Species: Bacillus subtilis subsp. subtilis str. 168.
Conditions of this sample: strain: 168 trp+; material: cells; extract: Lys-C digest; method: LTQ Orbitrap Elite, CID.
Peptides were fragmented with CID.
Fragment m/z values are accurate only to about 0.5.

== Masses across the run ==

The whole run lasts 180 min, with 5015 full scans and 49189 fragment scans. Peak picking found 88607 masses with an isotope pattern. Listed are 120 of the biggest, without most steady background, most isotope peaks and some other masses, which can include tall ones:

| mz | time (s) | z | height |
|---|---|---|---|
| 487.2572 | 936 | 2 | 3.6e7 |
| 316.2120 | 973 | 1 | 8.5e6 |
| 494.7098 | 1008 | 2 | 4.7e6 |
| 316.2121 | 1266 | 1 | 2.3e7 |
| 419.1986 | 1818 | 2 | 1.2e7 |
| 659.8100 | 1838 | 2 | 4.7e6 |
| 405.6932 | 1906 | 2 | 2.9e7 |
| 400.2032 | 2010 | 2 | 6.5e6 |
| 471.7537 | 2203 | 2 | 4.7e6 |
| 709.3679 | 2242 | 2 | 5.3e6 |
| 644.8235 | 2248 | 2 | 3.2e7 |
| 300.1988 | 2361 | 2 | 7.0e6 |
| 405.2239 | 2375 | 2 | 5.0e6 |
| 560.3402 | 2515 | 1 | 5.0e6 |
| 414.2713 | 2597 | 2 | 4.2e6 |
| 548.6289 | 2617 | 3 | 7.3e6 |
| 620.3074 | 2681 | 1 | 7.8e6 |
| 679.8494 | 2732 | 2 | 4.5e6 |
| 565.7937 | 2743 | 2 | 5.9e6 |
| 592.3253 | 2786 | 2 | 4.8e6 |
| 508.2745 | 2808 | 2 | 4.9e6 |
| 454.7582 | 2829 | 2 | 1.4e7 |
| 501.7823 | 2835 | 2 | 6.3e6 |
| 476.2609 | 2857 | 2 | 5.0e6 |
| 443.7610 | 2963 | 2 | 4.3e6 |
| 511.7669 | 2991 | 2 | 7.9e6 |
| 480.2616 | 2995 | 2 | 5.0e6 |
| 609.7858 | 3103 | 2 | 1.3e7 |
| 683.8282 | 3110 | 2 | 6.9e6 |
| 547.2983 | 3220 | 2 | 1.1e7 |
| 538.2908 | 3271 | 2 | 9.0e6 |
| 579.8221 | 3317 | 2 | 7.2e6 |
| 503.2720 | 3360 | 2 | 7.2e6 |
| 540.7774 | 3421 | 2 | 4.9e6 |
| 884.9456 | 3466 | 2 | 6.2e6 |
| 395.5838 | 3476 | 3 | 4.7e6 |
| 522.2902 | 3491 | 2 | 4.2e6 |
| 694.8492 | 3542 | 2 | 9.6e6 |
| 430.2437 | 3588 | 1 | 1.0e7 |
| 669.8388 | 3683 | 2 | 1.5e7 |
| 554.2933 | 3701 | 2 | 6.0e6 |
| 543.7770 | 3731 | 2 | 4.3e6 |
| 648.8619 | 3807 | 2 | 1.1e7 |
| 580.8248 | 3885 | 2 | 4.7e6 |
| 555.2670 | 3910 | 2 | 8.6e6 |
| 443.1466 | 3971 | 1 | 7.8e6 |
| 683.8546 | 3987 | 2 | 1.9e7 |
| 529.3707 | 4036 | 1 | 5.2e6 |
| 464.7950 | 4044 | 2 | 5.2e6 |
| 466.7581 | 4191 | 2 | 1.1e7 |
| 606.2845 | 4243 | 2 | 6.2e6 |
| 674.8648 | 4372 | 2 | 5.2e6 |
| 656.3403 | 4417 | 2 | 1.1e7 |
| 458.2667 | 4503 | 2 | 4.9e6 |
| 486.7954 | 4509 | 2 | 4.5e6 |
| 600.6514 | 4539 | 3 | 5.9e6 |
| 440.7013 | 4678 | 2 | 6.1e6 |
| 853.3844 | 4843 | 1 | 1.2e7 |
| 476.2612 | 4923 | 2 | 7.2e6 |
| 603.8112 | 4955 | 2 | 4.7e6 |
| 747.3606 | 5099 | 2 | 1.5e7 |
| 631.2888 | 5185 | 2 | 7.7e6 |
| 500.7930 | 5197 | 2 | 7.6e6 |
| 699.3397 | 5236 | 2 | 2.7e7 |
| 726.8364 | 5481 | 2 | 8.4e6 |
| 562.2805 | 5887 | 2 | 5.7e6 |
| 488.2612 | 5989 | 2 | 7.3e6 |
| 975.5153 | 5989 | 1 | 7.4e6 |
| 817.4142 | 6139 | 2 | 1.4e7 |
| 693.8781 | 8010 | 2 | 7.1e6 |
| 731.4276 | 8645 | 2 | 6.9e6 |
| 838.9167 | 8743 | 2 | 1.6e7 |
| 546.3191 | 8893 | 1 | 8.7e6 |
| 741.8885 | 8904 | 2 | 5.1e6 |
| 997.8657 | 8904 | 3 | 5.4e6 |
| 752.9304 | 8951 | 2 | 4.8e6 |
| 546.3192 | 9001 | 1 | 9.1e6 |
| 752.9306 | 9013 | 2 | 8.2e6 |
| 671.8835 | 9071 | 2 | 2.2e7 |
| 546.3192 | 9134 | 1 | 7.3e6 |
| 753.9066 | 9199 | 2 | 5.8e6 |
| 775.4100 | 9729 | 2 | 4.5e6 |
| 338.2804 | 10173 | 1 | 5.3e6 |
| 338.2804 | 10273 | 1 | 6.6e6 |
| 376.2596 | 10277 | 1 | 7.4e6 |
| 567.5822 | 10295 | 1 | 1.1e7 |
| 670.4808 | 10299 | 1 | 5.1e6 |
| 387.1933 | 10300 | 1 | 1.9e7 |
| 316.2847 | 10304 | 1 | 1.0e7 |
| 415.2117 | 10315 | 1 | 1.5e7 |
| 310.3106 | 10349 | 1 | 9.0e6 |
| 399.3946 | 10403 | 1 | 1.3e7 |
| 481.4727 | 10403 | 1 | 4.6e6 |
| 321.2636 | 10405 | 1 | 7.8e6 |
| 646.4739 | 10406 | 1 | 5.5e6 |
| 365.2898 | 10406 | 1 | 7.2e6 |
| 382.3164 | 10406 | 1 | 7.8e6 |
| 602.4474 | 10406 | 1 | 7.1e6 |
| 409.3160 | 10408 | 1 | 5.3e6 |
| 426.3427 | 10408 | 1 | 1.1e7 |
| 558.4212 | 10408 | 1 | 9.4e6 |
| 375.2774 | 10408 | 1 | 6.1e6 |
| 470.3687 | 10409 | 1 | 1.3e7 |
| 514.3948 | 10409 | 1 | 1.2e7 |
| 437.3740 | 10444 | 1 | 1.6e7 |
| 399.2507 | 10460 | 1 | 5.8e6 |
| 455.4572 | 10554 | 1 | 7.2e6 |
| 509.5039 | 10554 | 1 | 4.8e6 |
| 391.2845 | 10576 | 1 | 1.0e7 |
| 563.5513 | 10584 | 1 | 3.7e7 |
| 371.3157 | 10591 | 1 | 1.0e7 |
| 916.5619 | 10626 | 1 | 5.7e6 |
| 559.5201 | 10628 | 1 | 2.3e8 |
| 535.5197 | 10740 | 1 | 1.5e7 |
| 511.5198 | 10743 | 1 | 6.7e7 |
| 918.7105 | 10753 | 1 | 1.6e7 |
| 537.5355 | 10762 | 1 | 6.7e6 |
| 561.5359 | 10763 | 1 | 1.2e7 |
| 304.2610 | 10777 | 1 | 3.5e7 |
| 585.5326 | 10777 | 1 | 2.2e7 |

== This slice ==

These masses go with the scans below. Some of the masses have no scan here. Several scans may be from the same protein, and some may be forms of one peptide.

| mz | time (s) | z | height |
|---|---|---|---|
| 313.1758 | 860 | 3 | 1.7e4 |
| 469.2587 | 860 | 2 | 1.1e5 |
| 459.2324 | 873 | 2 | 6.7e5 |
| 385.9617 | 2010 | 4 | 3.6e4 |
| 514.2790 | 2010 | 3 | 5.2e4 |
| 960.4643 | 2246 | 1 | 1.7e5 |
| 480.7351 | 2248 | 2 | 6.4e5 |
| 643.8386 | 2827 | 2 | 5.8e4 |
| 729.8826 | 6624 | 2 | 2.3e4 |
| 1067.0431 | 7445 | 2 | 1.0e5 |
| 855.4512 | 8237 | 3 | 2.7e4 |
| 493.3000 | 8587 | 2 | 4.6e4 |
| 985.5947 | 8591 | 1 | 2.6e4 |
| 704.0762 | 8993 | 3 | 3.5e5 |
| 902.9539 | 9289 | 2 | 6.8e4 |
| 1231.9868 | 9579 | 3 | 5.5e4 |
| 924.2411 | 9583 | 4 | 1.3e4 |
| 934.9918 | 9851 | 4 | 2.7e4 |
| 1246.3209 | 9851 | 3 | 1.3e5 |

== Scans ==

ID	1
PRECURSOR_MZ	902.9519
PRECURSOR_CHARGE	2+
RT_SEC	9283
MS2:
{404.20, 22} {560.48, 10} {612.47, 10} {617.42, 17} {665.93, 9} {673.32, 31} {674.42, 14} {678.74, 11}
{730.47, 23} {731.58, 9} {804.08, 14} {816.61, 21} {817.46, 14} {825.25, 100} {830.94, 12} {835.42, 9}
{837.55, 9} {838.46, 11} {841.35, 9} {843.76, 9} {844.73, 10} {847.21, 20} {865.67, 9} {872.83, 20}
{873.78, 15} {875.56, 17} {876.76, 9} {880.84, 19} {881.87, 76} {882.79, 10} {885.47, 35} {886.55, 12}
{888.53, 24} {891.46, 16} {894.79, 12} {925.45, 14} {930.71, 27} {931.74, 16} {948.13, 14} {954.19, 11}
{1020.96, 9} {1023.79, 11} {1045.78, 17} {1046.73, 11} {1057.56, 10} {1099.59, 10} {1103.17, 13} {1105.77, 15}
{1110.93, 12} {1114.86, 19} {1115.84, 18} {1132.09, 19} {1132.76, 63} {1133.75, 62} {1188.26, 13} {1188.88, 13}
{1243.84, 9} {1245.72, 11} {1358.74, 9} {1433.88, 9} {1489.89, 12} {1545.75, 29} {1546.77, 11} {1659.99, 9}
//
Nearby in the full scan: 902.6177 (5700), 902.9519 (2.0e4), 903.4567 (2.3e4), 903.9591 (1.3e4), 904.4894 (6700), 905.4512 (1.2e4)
Best hit: [Carbamyl]-IC[Carbamidomethyl]DQISDSILDEILK - probable, 85%
Source protein: S-adenosylmethionine synthase (metK, P54419)
Matched peaks: 617.42 -> y(5)+, 730.47 -> y(6)+, 843.76 -> y(7)+, 930.71 -> y(8)+, 1045.78 -> y(9)+, 1132.76 -> y(10)+, 1245.72 -> y(11)+, 825.25 -> y(14)++, 560.48 -> b(4)+, 673.32 -> b(5)+, 875.56 -> b(7)+, 1545.75 -> b(13)+, 1057.56 -> b(9)-H2O+, 404.20 -> a(3)+, 674.42 -> b(5)+ iso1, 731.58 -> y(6)+ iso1, 876.76 -> b(7)+ iso1, 931.74 -> y(8)+ iso1, 1046.73 -> y(9)+ iso1, 1546.77 -> b(13)+ iso1

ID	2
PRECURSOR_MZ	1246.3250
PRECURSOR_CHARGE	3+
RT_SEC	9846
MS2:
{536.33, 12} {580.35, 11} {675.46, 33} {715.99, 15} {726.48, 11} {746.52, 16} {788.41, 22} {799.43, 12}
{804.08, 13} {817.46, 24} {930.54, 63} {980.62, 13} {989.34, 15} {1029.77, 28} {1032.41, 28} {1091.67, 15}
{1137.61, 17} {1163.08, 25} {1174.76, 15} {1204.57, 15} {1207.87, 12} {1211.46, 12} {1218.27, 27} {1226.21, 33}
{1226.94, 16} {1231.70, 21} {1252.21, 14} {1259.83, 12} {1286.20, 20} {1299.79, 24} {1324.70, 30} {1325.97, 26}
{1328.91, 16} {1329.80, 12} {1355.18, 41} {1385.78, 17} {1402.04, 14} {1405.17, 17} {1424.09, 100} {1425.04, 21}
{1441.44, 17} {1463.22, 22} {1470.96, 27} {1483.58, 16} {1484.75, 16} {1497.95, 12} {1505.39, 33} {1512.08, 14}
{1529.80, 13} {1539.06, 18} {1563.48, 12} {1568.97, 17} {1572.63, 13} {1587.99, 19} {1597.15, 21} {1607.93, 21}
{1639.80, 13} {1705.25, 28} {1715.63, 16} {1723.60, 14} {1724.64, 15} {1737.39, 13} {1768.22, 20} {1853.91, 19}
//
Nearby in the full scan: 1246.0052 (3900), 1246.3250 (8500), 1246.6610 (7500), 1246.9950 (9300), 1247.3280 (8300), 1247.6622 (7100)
Best hit: [Carbamyl]-EILDVIIKEEVVDPEDIDMLQDLVLAATNEALK - unlikely, 35%
Source protein: Nucleoid-associated protein YaaK (yaaK, P24281), if the peptide is right
Matched peaks: 675.46 -> y(6)+, 746.52 -> y(7)+, 817.46 -> y(8)+, 930.54 -> y(9)+, 1029.77 -> y(10)+, 726.48 -> b(6)+, 1324.70 -> b(11)+, 1424.09 -> b(12)+, 1539.06 -> b(13)+, 1355.18 -> b(23)++, 1639.80 -> b(29)++, 799.43 -> y(8)-H2O+, 1231.70 -> b(21)-H2O++, 1607.93 -> a(14)+, 1385.78 -> y(13)+ or y(25)++, 1425.04 -> b(12)+ iso1

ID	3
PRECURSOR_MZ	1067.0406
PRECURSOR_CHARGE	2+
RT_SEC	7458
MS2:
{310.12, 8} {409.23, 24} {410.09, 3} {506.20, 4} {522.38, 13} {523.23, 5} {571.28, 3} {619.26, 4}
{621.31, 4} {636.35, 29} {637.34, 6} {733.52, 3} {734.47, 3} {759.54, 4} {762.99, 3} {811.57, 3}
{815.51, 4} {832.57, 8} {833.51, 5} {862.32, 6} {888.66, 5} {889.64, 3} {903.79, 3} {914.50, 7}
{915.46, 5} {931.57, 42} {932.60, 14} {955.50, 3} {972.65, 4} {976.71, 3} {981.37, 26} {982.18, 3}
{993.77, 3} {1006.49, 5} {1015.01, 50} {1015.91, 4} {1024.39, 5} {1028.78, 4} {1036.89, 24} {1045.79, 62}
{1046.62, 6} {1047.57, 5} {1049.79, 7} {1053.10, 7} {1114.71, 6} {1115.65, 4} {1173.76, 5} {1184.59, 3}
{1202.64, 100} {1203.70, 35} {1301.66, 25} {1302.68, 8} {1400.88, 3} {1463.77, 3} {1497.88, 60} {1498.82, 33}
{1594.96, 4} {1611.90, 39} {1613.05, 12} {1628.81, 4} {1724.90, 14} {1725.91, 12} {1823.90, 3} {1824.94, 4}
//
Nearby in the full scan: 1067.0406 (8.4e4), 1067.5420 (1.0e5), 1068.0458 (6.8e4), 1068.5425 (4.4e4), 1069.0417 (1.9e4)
Best hit: [Carbamyl]-EHVINPVVPEELIDEETK - probable, 90%
Source protein: S-adenosylmethionine synthase (metK, P54419)
Matched peaks: 506.20 -> y(4)+, 621.31 -> y(5)+, 976.71 -> y(8)+, 1202.64 -> y(10)+, 1301.66 -> y(11)+, 1400.88 -> y(12)+, 1497.88 -> y(13)+, 1611.90 -> y(14)+, 1724.90 -> y(15)+, 1823.90 -> y(16)+, 981.37 -> y(17)++, 310.12 -> b(2)+, 409.23 -> b(3)+, 522.38 -> b(4)+, 636.35 -> b(5)+, 733.52 -> b(6)+, 832.57 -> b(7)+, 931.57 -> b(8)+, 1184.59 -> y(10)-H2O+, 619.26 -> b(5)-NH3+, 815.51 -> b(7)-NH3+, 914.50 -> b(8)-NH3+, 410.09 -> b(3)+ iso1, 523.23 -> b(4)+ iso1, 637.34 -> b(5)+ iso1, 833.51 -> b(7)+ iso1, 932.60 -> b(8)+ iso1, 1203.70 -> y(10)+ iso1, 1302.68 -> y(11)+ iso1, 1498.82 -> y(13)+ iso1, 1613.05 -> y(14)+ iso1, 1725.91 -> y(15)+ iso1

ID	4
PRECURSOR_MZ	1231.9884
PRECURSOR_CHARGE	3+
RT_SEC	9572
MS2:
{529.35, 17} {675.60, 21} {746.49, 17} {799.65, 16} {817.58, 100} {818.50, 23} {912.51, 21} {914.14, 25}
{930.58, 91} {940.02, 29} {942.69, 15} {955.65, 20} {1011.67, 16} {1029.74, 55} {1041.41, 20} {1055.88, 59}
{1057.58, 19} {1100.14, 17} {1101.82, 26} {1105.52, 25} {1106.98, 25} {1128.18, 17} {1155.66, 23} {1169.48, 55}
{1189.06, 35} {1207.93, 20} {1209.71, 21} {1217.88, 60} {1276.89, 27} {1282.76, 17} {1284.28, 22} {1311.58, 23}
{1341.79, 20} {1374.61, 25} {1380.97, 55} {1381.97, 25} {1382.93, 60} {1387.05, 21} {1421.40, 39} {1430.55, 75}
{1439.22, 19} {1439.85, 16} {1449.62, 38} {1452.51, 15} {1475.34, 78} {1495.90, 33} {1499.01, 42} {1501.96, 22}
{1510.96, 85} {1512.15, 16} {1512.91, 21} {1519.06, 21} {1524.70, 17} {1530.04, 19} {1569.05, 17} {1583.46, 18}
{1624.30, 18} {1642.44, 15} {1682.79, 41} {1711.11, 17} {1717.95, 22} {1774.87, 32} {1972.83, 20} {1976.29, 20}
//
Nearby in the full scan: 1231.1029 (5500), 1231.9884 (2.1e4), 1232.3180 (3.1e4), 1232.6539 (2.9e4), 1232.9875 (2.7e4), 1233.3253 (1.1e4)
Best hit: EILDVIIKEEVVDPEDIDMLQDLVLAATNEALK - probable, 90%
Source protein: Nucleoid-associated protein YaaK (yaaK, P24281)
Matched peaks: 675.60 -> y(6)+, 746.49 -> y(7)+, 817.58 -> y(8)+, 930.58 -> y(9)+, 1029.74 -> y(10)+, 1499.01 -> y(14)+, 1100.14 -> y(20)++, 1449.62 -> y(26)++, 1189.06 -> y(32)+++, 1380.97 -> b(12)+, 1495.90 -> b(13)+, 1276.89 -> b(22)++, 1382.93 -> b(24)++, 1439.22 -> b(25)++, 1682.79 -> b(30)++, 1717.95 -> b(31)++, 1774.87 -> b(32)++, 1011.67 -> y(10)-H2O+, 1430.55 -> b(25)-H2O++, 818.50 -> y(8)+ iso1, 1381.97 -> b(12)+ iso1

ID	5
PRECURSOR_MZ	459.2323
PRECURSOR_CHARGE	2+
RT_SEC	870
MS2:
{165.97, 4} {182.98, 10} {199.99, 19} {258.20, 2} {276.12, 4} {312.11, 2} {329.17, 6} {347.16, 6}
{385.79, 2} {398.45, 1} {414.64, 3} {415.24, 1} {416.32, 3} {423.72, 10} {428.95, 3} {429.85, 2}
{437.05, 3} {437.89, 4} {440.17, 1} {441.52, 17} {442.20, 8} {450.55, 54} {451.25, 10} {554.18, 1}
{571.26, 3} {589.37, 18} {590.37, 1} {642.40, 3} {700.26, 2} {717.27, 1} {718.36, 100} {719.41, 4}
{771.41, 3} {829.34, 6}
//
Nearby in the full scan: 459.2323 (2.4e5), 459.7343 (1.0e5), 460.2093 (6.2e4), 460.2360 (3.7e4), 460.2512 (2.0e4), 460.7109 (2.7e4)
Best hit: AQEELAEK - confident, 99%
Source protein: Nucleoid-associated protein YaaK (yaaK, P24281)
Matched peaks: 276.12 -> y(2)+, 347.16 -> y(3)+, 589.37 -> y(5)+, 718.36 -> y(6)+, 423.72 -> y(7)++, 199.99 -> b(2)+, 642.40 -> b(6)+, 771.41 -> b(7)+, 258.20 -> y(2)-H2O+, 442.20 -> y(4)-H2O+, 829.34 -> y(7)-NH3+, 182.98 -> b(2)-NH3+, 312.11 -> b(3)-NH3+, 440.17 -> b(4)-H2O+, 450.55 -> p-H2O++, 590.37 -> y(5)+ iso1, 719.41 -> y(6)+ iso1

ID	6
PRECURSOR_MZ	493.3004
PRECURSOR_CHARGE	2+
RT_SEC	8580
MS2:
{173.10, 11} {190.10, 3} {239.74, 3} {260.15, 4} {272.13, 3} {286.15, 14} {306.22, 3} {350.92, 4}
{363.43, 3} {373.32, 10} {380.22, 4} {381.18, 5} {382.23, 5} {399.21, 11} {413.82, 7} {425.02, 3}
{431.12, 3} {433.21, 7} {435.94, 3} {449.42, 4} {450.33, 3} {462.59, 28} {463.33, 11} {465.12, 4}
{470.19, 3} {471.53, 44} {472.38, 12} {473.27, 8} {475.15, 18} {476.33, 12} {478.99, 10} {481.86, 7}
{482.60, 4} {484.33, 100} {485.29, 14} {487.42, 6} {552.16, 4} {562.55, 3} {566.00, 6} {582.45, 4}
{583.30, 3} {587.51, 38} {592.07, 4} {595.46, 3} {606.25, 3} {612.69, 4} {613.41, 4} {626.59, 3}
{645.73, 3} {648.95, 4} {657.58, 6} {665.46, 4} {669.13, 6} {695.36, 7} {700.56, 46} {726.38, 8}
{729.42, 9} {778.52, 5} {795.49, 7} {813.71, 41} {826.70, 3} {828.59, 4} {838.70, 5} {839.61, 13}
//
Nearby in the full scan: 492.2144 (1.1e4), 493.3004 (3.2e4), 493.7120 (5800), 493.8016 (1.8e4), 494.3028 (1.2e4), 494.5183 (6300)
Best hit: [Carbamyl]-EILDVIIK - probable, 85%
Source protein: Nucleoid-associated protein YaaK (yaaK, P24281)
Matched peaks: 260.15 -> y(2)+, 373.32 -> y(3)+, 587.51 -> y(5)+, 700.56 -> y(6)+, 813.71 -> y(7)+, 173.10 -> b(1)+, 286.15 -> b(2)+, 399.21 -> b(3)+, 613.41 -> b(5)+, 726.38 -> b(6)+, 839.61 -> b(7)+, 795.49 -> y(7)-H2O+, 381.18 -> b(3)-H2O+, 595.46 -> b(5)-H2O+, 484.33 -> p-H2O++

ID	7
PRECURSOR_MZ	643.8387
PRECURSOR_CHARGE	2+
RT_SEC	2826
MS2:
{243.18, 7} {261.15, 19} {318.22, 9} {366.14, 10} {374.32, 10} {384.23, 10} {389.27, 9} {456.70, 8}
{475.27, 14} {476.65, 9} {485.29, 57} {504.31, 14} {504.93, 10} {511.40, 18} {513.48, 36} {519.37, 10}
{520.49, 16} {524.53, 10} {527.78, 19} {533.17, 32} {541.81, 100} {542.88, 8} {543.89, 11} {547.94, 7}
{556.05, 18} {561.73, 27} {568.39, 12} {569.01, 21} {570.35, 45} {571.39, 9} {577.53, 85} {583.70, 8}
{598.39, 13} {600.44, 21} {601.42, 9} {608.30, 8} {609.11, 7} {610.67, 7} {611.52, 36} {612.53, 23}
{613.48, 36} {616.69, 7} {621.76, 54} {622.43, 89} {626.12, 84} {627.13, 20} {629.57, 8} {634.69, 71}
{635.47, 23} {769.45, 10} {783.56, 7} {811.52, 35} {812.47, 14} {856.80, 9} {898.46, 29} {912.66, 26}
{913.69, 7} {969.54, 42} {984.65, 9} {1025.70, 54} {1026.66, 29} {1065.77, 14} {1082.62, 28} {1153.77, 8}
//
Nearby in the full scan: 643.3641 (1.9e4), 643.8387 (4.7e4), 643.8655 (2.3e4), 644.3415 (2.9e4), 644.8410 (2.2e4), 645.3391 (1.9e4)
Best hit: AEQLRK[Carbamyl]EALGE - probable, 85%
Source protein: S-adenosylmethionine synthase (metK, P54419)
Matched peaks: 318.22 -> y(3)+, 389.27 -> y(4)+, 543.89 -> y(9)++, 608.30 -> y(10)++, 598.39 -> b(5)+, 769.45 -> b(6)+, 898.46 -> b(7)+, 969.54 -> b(8)+, 485.29 -> b(8)++, 1082.62 -> b(9)+, 541.81 -> b(9)++, 634.69 -> p-H2O++

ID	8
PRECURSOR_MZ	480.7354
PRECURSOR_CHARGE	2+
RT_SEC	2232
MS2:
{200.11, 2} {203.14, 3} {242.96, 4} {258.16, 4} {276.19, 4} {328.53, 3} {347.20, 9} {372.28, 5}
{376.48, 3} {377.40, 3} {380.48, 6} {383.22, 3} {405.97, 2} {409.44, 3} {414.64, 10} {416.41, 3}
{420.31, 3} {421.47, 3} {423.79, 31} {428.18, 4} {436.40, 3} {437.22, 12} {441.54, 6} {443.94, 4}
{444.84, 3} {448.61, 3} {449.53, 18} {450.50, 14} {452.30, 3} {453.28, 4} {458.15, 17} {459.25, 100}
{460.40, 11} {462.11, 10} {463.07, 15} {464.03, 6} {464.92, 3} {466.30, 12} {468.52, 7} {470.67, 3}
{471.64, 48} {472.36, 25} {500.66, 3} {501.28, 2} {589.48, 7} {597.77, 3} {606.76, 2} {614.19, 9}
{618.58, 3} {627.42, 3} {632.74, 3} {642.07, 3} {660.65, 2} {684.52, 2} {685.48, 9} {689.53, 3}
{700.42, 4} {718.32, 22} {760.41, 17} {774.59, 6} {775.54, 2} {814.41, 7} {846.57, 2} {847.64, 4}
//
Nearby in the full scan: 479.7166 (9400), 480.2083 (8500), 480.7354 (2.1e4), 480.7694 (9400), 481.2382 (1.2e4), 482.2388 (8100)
Compared with scan 5, this peptide measures about 43.01 Da heavier. The peaks in common include that scan's y(2)+, y(3)+, y(5)+, y(6)+ and y(7)++. Shifted by that mass: scan 5's b(6)+ to 685.48, b(7)+ to 814.41.
Best hit: [Carbamyl]-AQEELAEK - probable, 90%
Source protein: Nucleoid-associated protein YaaK (yaaK, P24281)
Matched peaks: 276.19 -> y(2)+, 347.20 -> y(3)+, 589.48 -> y(5)+, 718.32 -> y(6)+, 846.57 -> y(7)+, 423.79 -> y(7)++, 372.28 -> b(3)+, 501.28 -> b(4)+, 614.19 -> b(5)+, 685.48 -> b(6)+, 814.41 -> b(7)+, 258.16 -> y(2)-H2O+, 700.42 -> y(6)-H2O+, 471.64 -> p-H2O++

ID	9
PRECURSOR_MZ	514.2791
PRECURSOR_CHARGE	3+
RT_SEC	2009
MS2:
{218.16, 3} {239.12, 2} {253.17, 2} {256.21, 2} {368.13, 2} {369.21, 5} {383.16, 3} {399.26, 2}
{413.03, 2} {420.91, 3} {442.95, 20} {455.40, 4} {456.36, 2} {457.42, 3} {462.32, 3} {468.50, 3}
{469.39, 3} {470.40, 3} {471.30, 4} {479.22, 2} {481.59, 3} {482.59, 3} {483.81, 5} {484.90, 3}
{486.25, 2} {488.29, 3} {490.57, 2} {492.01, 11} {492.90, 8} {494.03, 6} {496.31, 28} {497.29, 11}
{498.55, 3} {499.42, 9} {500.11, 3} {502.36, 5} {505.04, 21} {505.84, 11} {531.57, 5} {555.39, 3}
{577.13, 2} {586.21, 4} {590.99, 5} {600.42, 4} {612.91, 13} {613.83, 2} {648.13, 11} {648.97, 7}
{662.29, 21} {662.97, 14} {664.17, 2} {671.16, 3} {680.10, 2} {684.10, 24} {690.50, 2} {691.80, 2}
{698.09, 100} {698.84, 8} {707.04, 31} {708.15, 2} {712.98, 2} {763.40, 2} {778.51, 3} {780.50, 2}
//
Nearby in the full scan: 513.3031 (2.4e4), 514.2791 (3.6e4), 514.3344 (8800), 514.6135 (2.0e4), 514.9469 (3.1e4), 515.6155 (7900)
Best hit: VDRSAAYAARYVAK - confident, 99%
Source protein: S-adenosylmethionine synthase (metK, P54419)
Matched peaks: 218.16 -> y(2)+, 707.04 -> y(6)+, 778.51 -> y(7)+, 471.30 -> y(8)++, 442.95 -> y(12)+++, 600.42 -> b(6)+, 763.40 -> b(7)+, 612.91 -> b(11)++, 662.29 -> b(12)++, 698.09 -> b(13)++, 708.15 -> y(6)+ iso1

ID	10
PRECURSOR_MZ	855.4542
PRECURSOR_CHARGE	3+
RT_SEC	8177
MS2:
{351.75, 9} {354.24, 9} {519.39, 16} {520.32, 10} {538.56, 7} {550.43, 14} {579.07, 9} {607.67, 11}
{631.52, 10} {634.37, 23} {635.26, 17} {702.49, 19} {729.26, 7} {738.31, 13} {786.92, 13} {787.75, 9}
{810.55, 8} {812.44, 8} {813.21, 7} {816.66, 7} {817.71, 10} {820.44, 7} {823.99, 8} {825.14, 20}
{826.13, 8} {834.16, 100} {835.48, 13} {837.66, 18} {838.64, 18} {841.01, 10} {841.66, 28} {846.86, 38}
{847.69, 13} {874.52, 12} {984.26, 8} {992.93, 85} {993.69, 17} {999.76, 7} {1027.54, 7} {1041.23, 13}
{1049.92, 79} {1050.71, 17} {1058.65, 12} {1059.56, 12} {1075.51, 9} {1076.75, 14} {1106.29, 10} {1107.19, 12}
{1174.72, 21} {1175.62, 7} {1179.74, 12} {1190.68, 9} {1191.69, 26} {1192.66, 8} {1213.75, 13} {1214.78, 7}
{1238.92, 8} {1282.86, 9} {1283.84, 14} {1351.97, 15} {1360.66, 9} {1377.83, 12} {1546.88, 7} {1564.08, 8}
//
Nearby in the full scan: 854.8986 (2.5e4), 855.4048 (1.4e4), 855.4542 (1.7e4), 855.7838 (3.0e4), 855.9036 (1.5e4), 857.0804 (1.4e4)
Best hit: [Carbamyl]-YFINPTGRFVIGGPQGDAGLTGRK - probable, 85%
Source protein: S-adenosylmethionine synthase (metK, P54419)
Matched peaks: 631.52 -> y(6)+, 702.49 -> y(7)+, 817.71 -> y(8)+, 874.52 -> y(9)+, 550.43 -> y(11)++, 579.07 -> y(12)++, 1213.75 -> y(13)+, 607.67 -> y(13)++, 992.93 -> y(20)++, 1049.92 -> y(21)++, 1106.29 -> y(22)++, 1179.74 -> y(23)++, 354.24 -> b(2)+, 1238.92 -> b(10)+, 1351.97 -> b(11)+, 786.92 -> y(16)++ or y(23)+++, 1214.78 -> y(13)+ iso1

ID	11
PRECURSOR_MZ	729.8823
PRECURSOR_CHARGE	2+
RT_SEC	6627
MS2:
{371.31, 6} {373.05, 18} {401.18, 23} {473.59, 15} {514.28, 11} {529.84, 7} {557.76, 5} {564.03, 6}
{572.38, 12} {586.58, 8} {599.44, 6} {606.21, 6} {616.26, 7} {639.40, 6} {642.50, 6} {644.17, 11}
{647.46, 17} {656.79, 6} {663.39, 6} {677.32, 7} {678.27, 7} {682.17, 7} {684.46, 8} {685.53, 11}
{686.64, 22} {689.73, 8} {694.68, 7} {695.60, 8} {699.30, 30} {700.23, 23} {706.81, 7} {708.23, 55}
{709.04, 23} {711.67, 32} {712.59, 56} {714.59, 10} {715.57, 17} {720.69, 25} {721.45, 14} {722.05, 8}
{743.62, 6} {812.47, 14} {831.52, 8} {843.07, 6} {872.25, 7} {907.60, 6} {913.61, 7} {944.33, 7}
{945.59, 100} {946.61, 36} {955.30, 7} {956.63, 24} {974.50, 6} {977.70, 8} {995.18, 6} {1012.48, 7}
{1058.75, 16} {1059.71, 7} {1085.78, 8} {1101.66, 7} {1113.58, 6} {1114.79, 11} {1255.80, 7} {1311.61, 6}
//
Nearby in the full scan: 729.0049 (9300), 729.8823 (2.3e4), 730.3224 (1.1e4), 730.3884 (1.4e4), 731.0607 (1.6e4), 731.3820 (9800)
Best hit: [Carbamyl]-EDILPYLRPDGK - likely, 80%
Source protein: S-adenosylmethionine synthase (metK, P54419), if the peptide is right
Matched peaks: 572.38 -> y(5)+, 685.53 -> y(6)+, 945.59 -> y(8)+, 473.59 -> y(8)++, 1058.75 -> y(9)+, 529.84 -> y(9)++, 586.58 -> y(10)++, 644.17 -> y(11)++, 401.18 -> b(3)+, 514.28 -> b(4)+, 1255.80 -> b(10)+, 831.52 -> y(7)-NH3+, 720.69 -> p-H2O++, 946.61 -> y(8)+ iso1, 1059.71 -> y(9)+ iso1

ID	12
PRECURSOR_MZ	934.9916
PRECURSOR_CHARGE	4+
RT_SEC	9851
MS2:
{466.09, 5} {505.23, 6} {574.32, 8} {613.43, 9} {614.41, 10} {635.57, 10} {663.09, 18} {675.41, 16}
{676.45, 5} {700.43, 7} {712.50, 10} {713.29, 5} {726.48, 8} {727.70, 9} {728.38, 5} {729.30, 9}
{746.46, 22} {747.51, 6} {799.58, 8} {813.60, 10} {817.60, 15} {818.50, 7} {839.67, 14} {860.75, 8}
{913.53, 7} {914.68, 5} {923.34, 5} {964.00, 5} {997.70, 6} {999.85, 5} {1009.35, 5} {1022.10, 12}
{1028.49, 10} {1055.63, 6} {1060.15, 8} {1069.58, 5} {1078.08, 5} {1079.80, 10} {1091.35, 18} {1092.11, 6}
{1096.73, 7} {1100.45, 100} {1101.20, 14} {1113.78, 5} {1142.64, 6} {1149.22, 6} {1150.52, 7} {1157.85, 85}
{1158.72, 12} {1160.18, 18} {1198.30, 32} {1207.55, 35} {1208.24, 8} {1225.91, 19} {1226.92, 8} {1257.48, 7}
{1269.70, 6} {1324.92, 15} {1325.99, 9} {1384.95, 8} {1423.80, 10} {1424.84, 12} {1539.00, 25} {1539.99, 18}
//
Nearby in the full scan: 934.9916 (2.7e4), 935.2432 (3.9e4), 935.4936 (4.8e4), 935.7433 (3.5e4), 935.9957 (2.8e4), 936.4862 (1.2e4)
Against scan 4, the neutral mass is about 42.99 Da heavier. Recurring here: that scan's y(6)+, y(7)+, y(8)+ and y(20)++. Shifted by that mass: that scan's b(12)+ to 1423.80, b(13)+ to 1539.00.
Best hit: [Carbamyl]-EILDVIIKEEVVDPEDIDMLQDLVLAATNEALK - likely, 80%
Source protein: Nucleoid-associated protein YaaK (yaaK, P24281), if the peptide is right
Matched peaks: 574.32 -> y(5)+, 675.41 -> y(6)+, 746.46 -> y(7)+, 817.60 -> y(8)+, 466.09 -> y(9)++, 1142.64 -> y(11)+, 1100.45 -> y(20)++, 1157.85 -> y(21)++, 1207.55 -> y(22)++, 613.43 -> b(5)+, 726.48 -> b(6)+, 839.67 -> b(7)+, 1096.73 -> b(9)+, 1225.91 -> b(10)+, 1324.92 -> b(11)+, 663.09 -> b(11)++, 1423.80 -> b(12)+, 712.50 -> b(12)++, 1539.00 -> b(13)+, 799.58 -> y(8)-H2O+, 1091.35 -> y(20)-H2O++, 1198.30 -> y(22)-H2O++, 1079.80 -> b(9)-NH3+, 676.45 -> y(6)+ iso1, 747.51 -> y(7)+ iso1, 818.50 -> y(8)+ iso1, 1226.92 -> b(10)+ iso1, 1325.99 -> b(11)+ iso1, 1539.99 -> b(13)+ iso1

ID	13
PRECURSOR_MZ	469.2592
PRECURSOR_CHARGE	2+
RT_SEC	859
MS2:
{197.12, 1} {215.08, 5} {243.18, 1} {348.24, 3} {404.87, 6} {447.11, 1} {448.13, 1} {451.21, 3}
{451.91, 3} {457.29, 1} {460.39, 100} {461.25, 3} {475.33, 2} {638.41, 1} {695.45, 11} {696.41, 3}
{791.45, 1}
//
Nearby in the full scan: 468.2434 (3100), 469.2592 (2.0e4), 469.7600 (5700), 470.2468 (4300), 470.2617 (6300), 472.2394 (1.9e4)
Best hit: EIGYTRAK - probable, 95%
Source protein: S-adenosylmethionine synthase (metK, P54419)
Matched peaks: 475.33 -> y(4)+, 695.45 -> y(6)+, 348.24 -> y(6)++, 404.87 -> y(7)++, 243.18 -> b(2)+, 457.29 -> y(4)-H2O+, 215.08 -> a(2)+, 460.39 -> p-H2O++, 696.41 -> y(6)+ iso1

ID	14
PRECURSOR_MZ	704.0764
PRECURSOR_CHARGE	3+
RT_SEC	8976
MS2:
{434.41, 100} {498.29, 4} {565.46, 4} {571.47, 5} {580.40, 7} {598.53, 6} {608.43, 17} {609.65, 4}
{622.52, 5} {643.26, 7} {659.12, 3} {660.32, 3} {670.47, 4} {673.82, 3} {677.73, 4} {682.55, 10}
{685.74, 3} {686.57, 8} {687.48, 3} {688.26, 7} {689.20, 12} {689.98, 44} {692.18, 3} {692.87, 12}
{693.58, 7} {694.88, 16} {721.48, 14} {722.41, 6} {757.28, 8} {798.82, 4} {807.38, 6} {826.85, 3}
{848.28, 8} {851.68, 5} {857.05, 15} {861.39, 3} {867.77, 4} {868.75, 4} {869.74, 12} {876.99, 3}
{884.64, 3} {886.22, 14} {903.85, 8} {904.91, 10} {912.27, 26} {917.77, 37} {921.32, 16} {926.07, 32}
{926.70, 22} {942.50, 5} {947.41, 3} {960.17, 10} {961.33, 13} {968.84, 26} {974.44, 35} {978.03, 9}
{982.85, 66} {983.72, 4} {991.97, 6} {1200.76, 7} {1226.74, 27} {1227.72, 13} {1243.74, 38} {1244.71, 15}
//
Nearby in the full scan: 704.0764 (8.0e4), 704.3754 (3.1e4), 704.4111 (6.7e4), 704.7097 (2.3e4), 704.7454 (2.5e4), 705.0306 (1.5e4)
Best hit: [Carbamyl]-LIEVVRNNFDLRPAGIIK - probable, 85%
Source protein: S-adenosylmethionine synthase (metK, P54419)
Matched peaks: 598.53 -> y(6)+, 921.32 -> y(16)++, 978.03 -> y(17)++, 498.29 -> b(4)+, 757.28 -> b(12)++, 869.74 -> b(15)++, 926.07 -> b(16)++, 912.27 -> y(16)-H2O++, 968.84 -> y(17)-H2O++, 434.41 -> b(7)++ or y(8)++, 982.85 -> b(17)++ or y(9)+, 1226.74 -> y(11)-NH3+ or b(10)-NH3+, 1243.74 -> y(11)+ or b(10)+

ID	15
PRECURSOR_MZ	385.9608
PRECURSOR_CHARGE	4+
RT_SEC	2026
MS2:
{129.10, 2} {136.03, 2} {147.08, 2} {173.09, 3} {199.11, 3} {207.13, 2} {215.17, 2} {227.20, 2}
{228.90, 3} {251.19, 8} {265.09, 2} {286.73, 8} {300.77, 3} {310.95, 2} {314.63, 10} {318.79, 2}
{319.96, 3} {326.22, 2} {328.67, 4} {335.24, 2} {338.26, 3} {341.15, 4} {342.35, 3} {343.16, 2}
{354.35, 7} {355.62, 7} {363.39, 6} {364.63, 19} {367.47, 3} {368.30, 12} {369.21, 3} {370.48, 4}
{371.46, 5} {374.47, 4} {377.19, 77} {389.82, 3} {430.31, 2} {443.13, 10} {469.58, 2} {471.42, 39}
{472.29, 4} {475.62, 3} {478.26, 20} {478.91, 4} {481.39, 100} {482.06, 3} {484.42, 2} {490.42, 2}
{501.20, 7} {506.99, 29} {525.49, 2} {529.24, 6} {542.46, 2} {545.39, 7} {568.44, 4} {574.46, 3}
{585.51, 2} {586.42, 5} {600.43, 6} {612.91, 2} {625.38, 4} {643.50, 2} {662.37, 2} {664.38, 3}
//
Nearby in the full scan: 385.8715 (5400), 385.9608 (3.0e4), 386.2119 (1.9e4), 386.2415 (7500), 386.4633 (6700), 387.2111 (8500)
The same neutral mass as scan 9, in a different charge state and at about the same time. Recurring here: that scan's b(6)+, y(8)++ and y(12)+++.
Best hit: VDRSAAYAARYVAK - confident, 99%
Source protein: S-adenosylmethionine synthase (metK, P54419)
Matched peaks: 471.42 -> y(8)++, 314.63 -> y(8)+++, 506.99 -> y(9)++, 443.13 -> y(12)+++, 481.39 -> y(13)+++, 215.17 -> b(2)+, 600.43 -> b(6)+

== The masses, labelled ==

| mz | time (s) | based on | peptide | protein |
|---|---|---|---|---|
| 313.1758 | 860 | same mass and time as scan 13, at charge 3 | EIGYTRAK | metK |
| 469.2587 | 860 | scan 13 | EIGYTRAK | metK |
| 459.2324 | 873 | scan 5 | AQEELAEK | yaaK |
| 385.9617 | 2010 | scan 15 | VDRSAAYAARYVAK | metK |
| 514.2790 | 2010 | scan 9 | VDRSAAYAARYVAK | metK |
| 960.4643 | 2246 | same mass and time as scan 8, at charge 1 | [Carbamyl]-AQEELAEK | yaaK |
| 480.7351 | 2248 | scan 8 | [Carbamyl]-AQEELAEK | yaaK |
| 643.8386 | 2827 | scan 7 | AEQLRK[Carbamyl]EALGE | metK |
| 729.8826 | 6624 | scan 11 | [Carbamyl]-EDILPYLRPDGK (uncertain) | metK, if the peptide is right |
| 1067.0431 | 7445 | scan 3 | [Carbamyl]-EHVINPVVPEELIDEETK | metK |
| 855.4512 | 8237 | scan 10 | [Carbamyl]-YFINPTGRFVIGGPQGDAGLTGRK | metK |
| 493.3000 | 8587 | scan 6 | [Carbamyl]-EILDVIIK | yaaK |
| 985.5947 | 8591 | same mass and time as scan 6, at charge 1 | [Carbamyl]-EILDVIIK | yaaK |
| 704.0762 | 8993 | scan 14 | [Carbamyl]-LIEVVRNNFDLRPAGIIK | metK |
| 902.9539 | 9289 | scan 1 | [Carbamyl]-IC[Carbamidomethyl]DQISDSILDEILK | metK |
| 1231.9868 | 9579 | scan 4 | EILDVIIKEEVVDPEDIDMLQDLVLAATNEALK | yaaK |
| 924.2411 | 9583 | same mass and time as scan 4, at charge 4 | EILDVIIKEEVVDPEDIDMLQDLVLAATNEALK | yaaK |
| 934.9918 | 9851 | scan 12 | [Carbamyl]-EILDVIIKEEVVDPEDIDMLQDLVLAATNEALK (uncertain) | yaaK, if the peptide is right |
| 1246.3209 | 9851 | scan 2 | [Carbamyl]-EILDVIIKEEVVDPEDIDMLQDLVLAATNEALK (only a guess) | yaaK, if the peptide is right |

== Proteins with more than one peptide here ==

- Scans 1, 3, 7, 9, 10, 13, 14 and 15: 7 peptides of S-adenosylmethionine synthase (metK, P54419). These scans cover residues 21-35, 77-84, 219-260, 285-298, 340-357 and 390-400 of its 400 residues. Scan 11 may belong here too.
- Scans 4, 5, 6 and 8: 3 peptides of Nucleoid-associated protein YaaK (yaaK, P24281). These scans cover residues 25-32 and 52-84 of its 107 residues. Scans 2 and 12 may belong here too.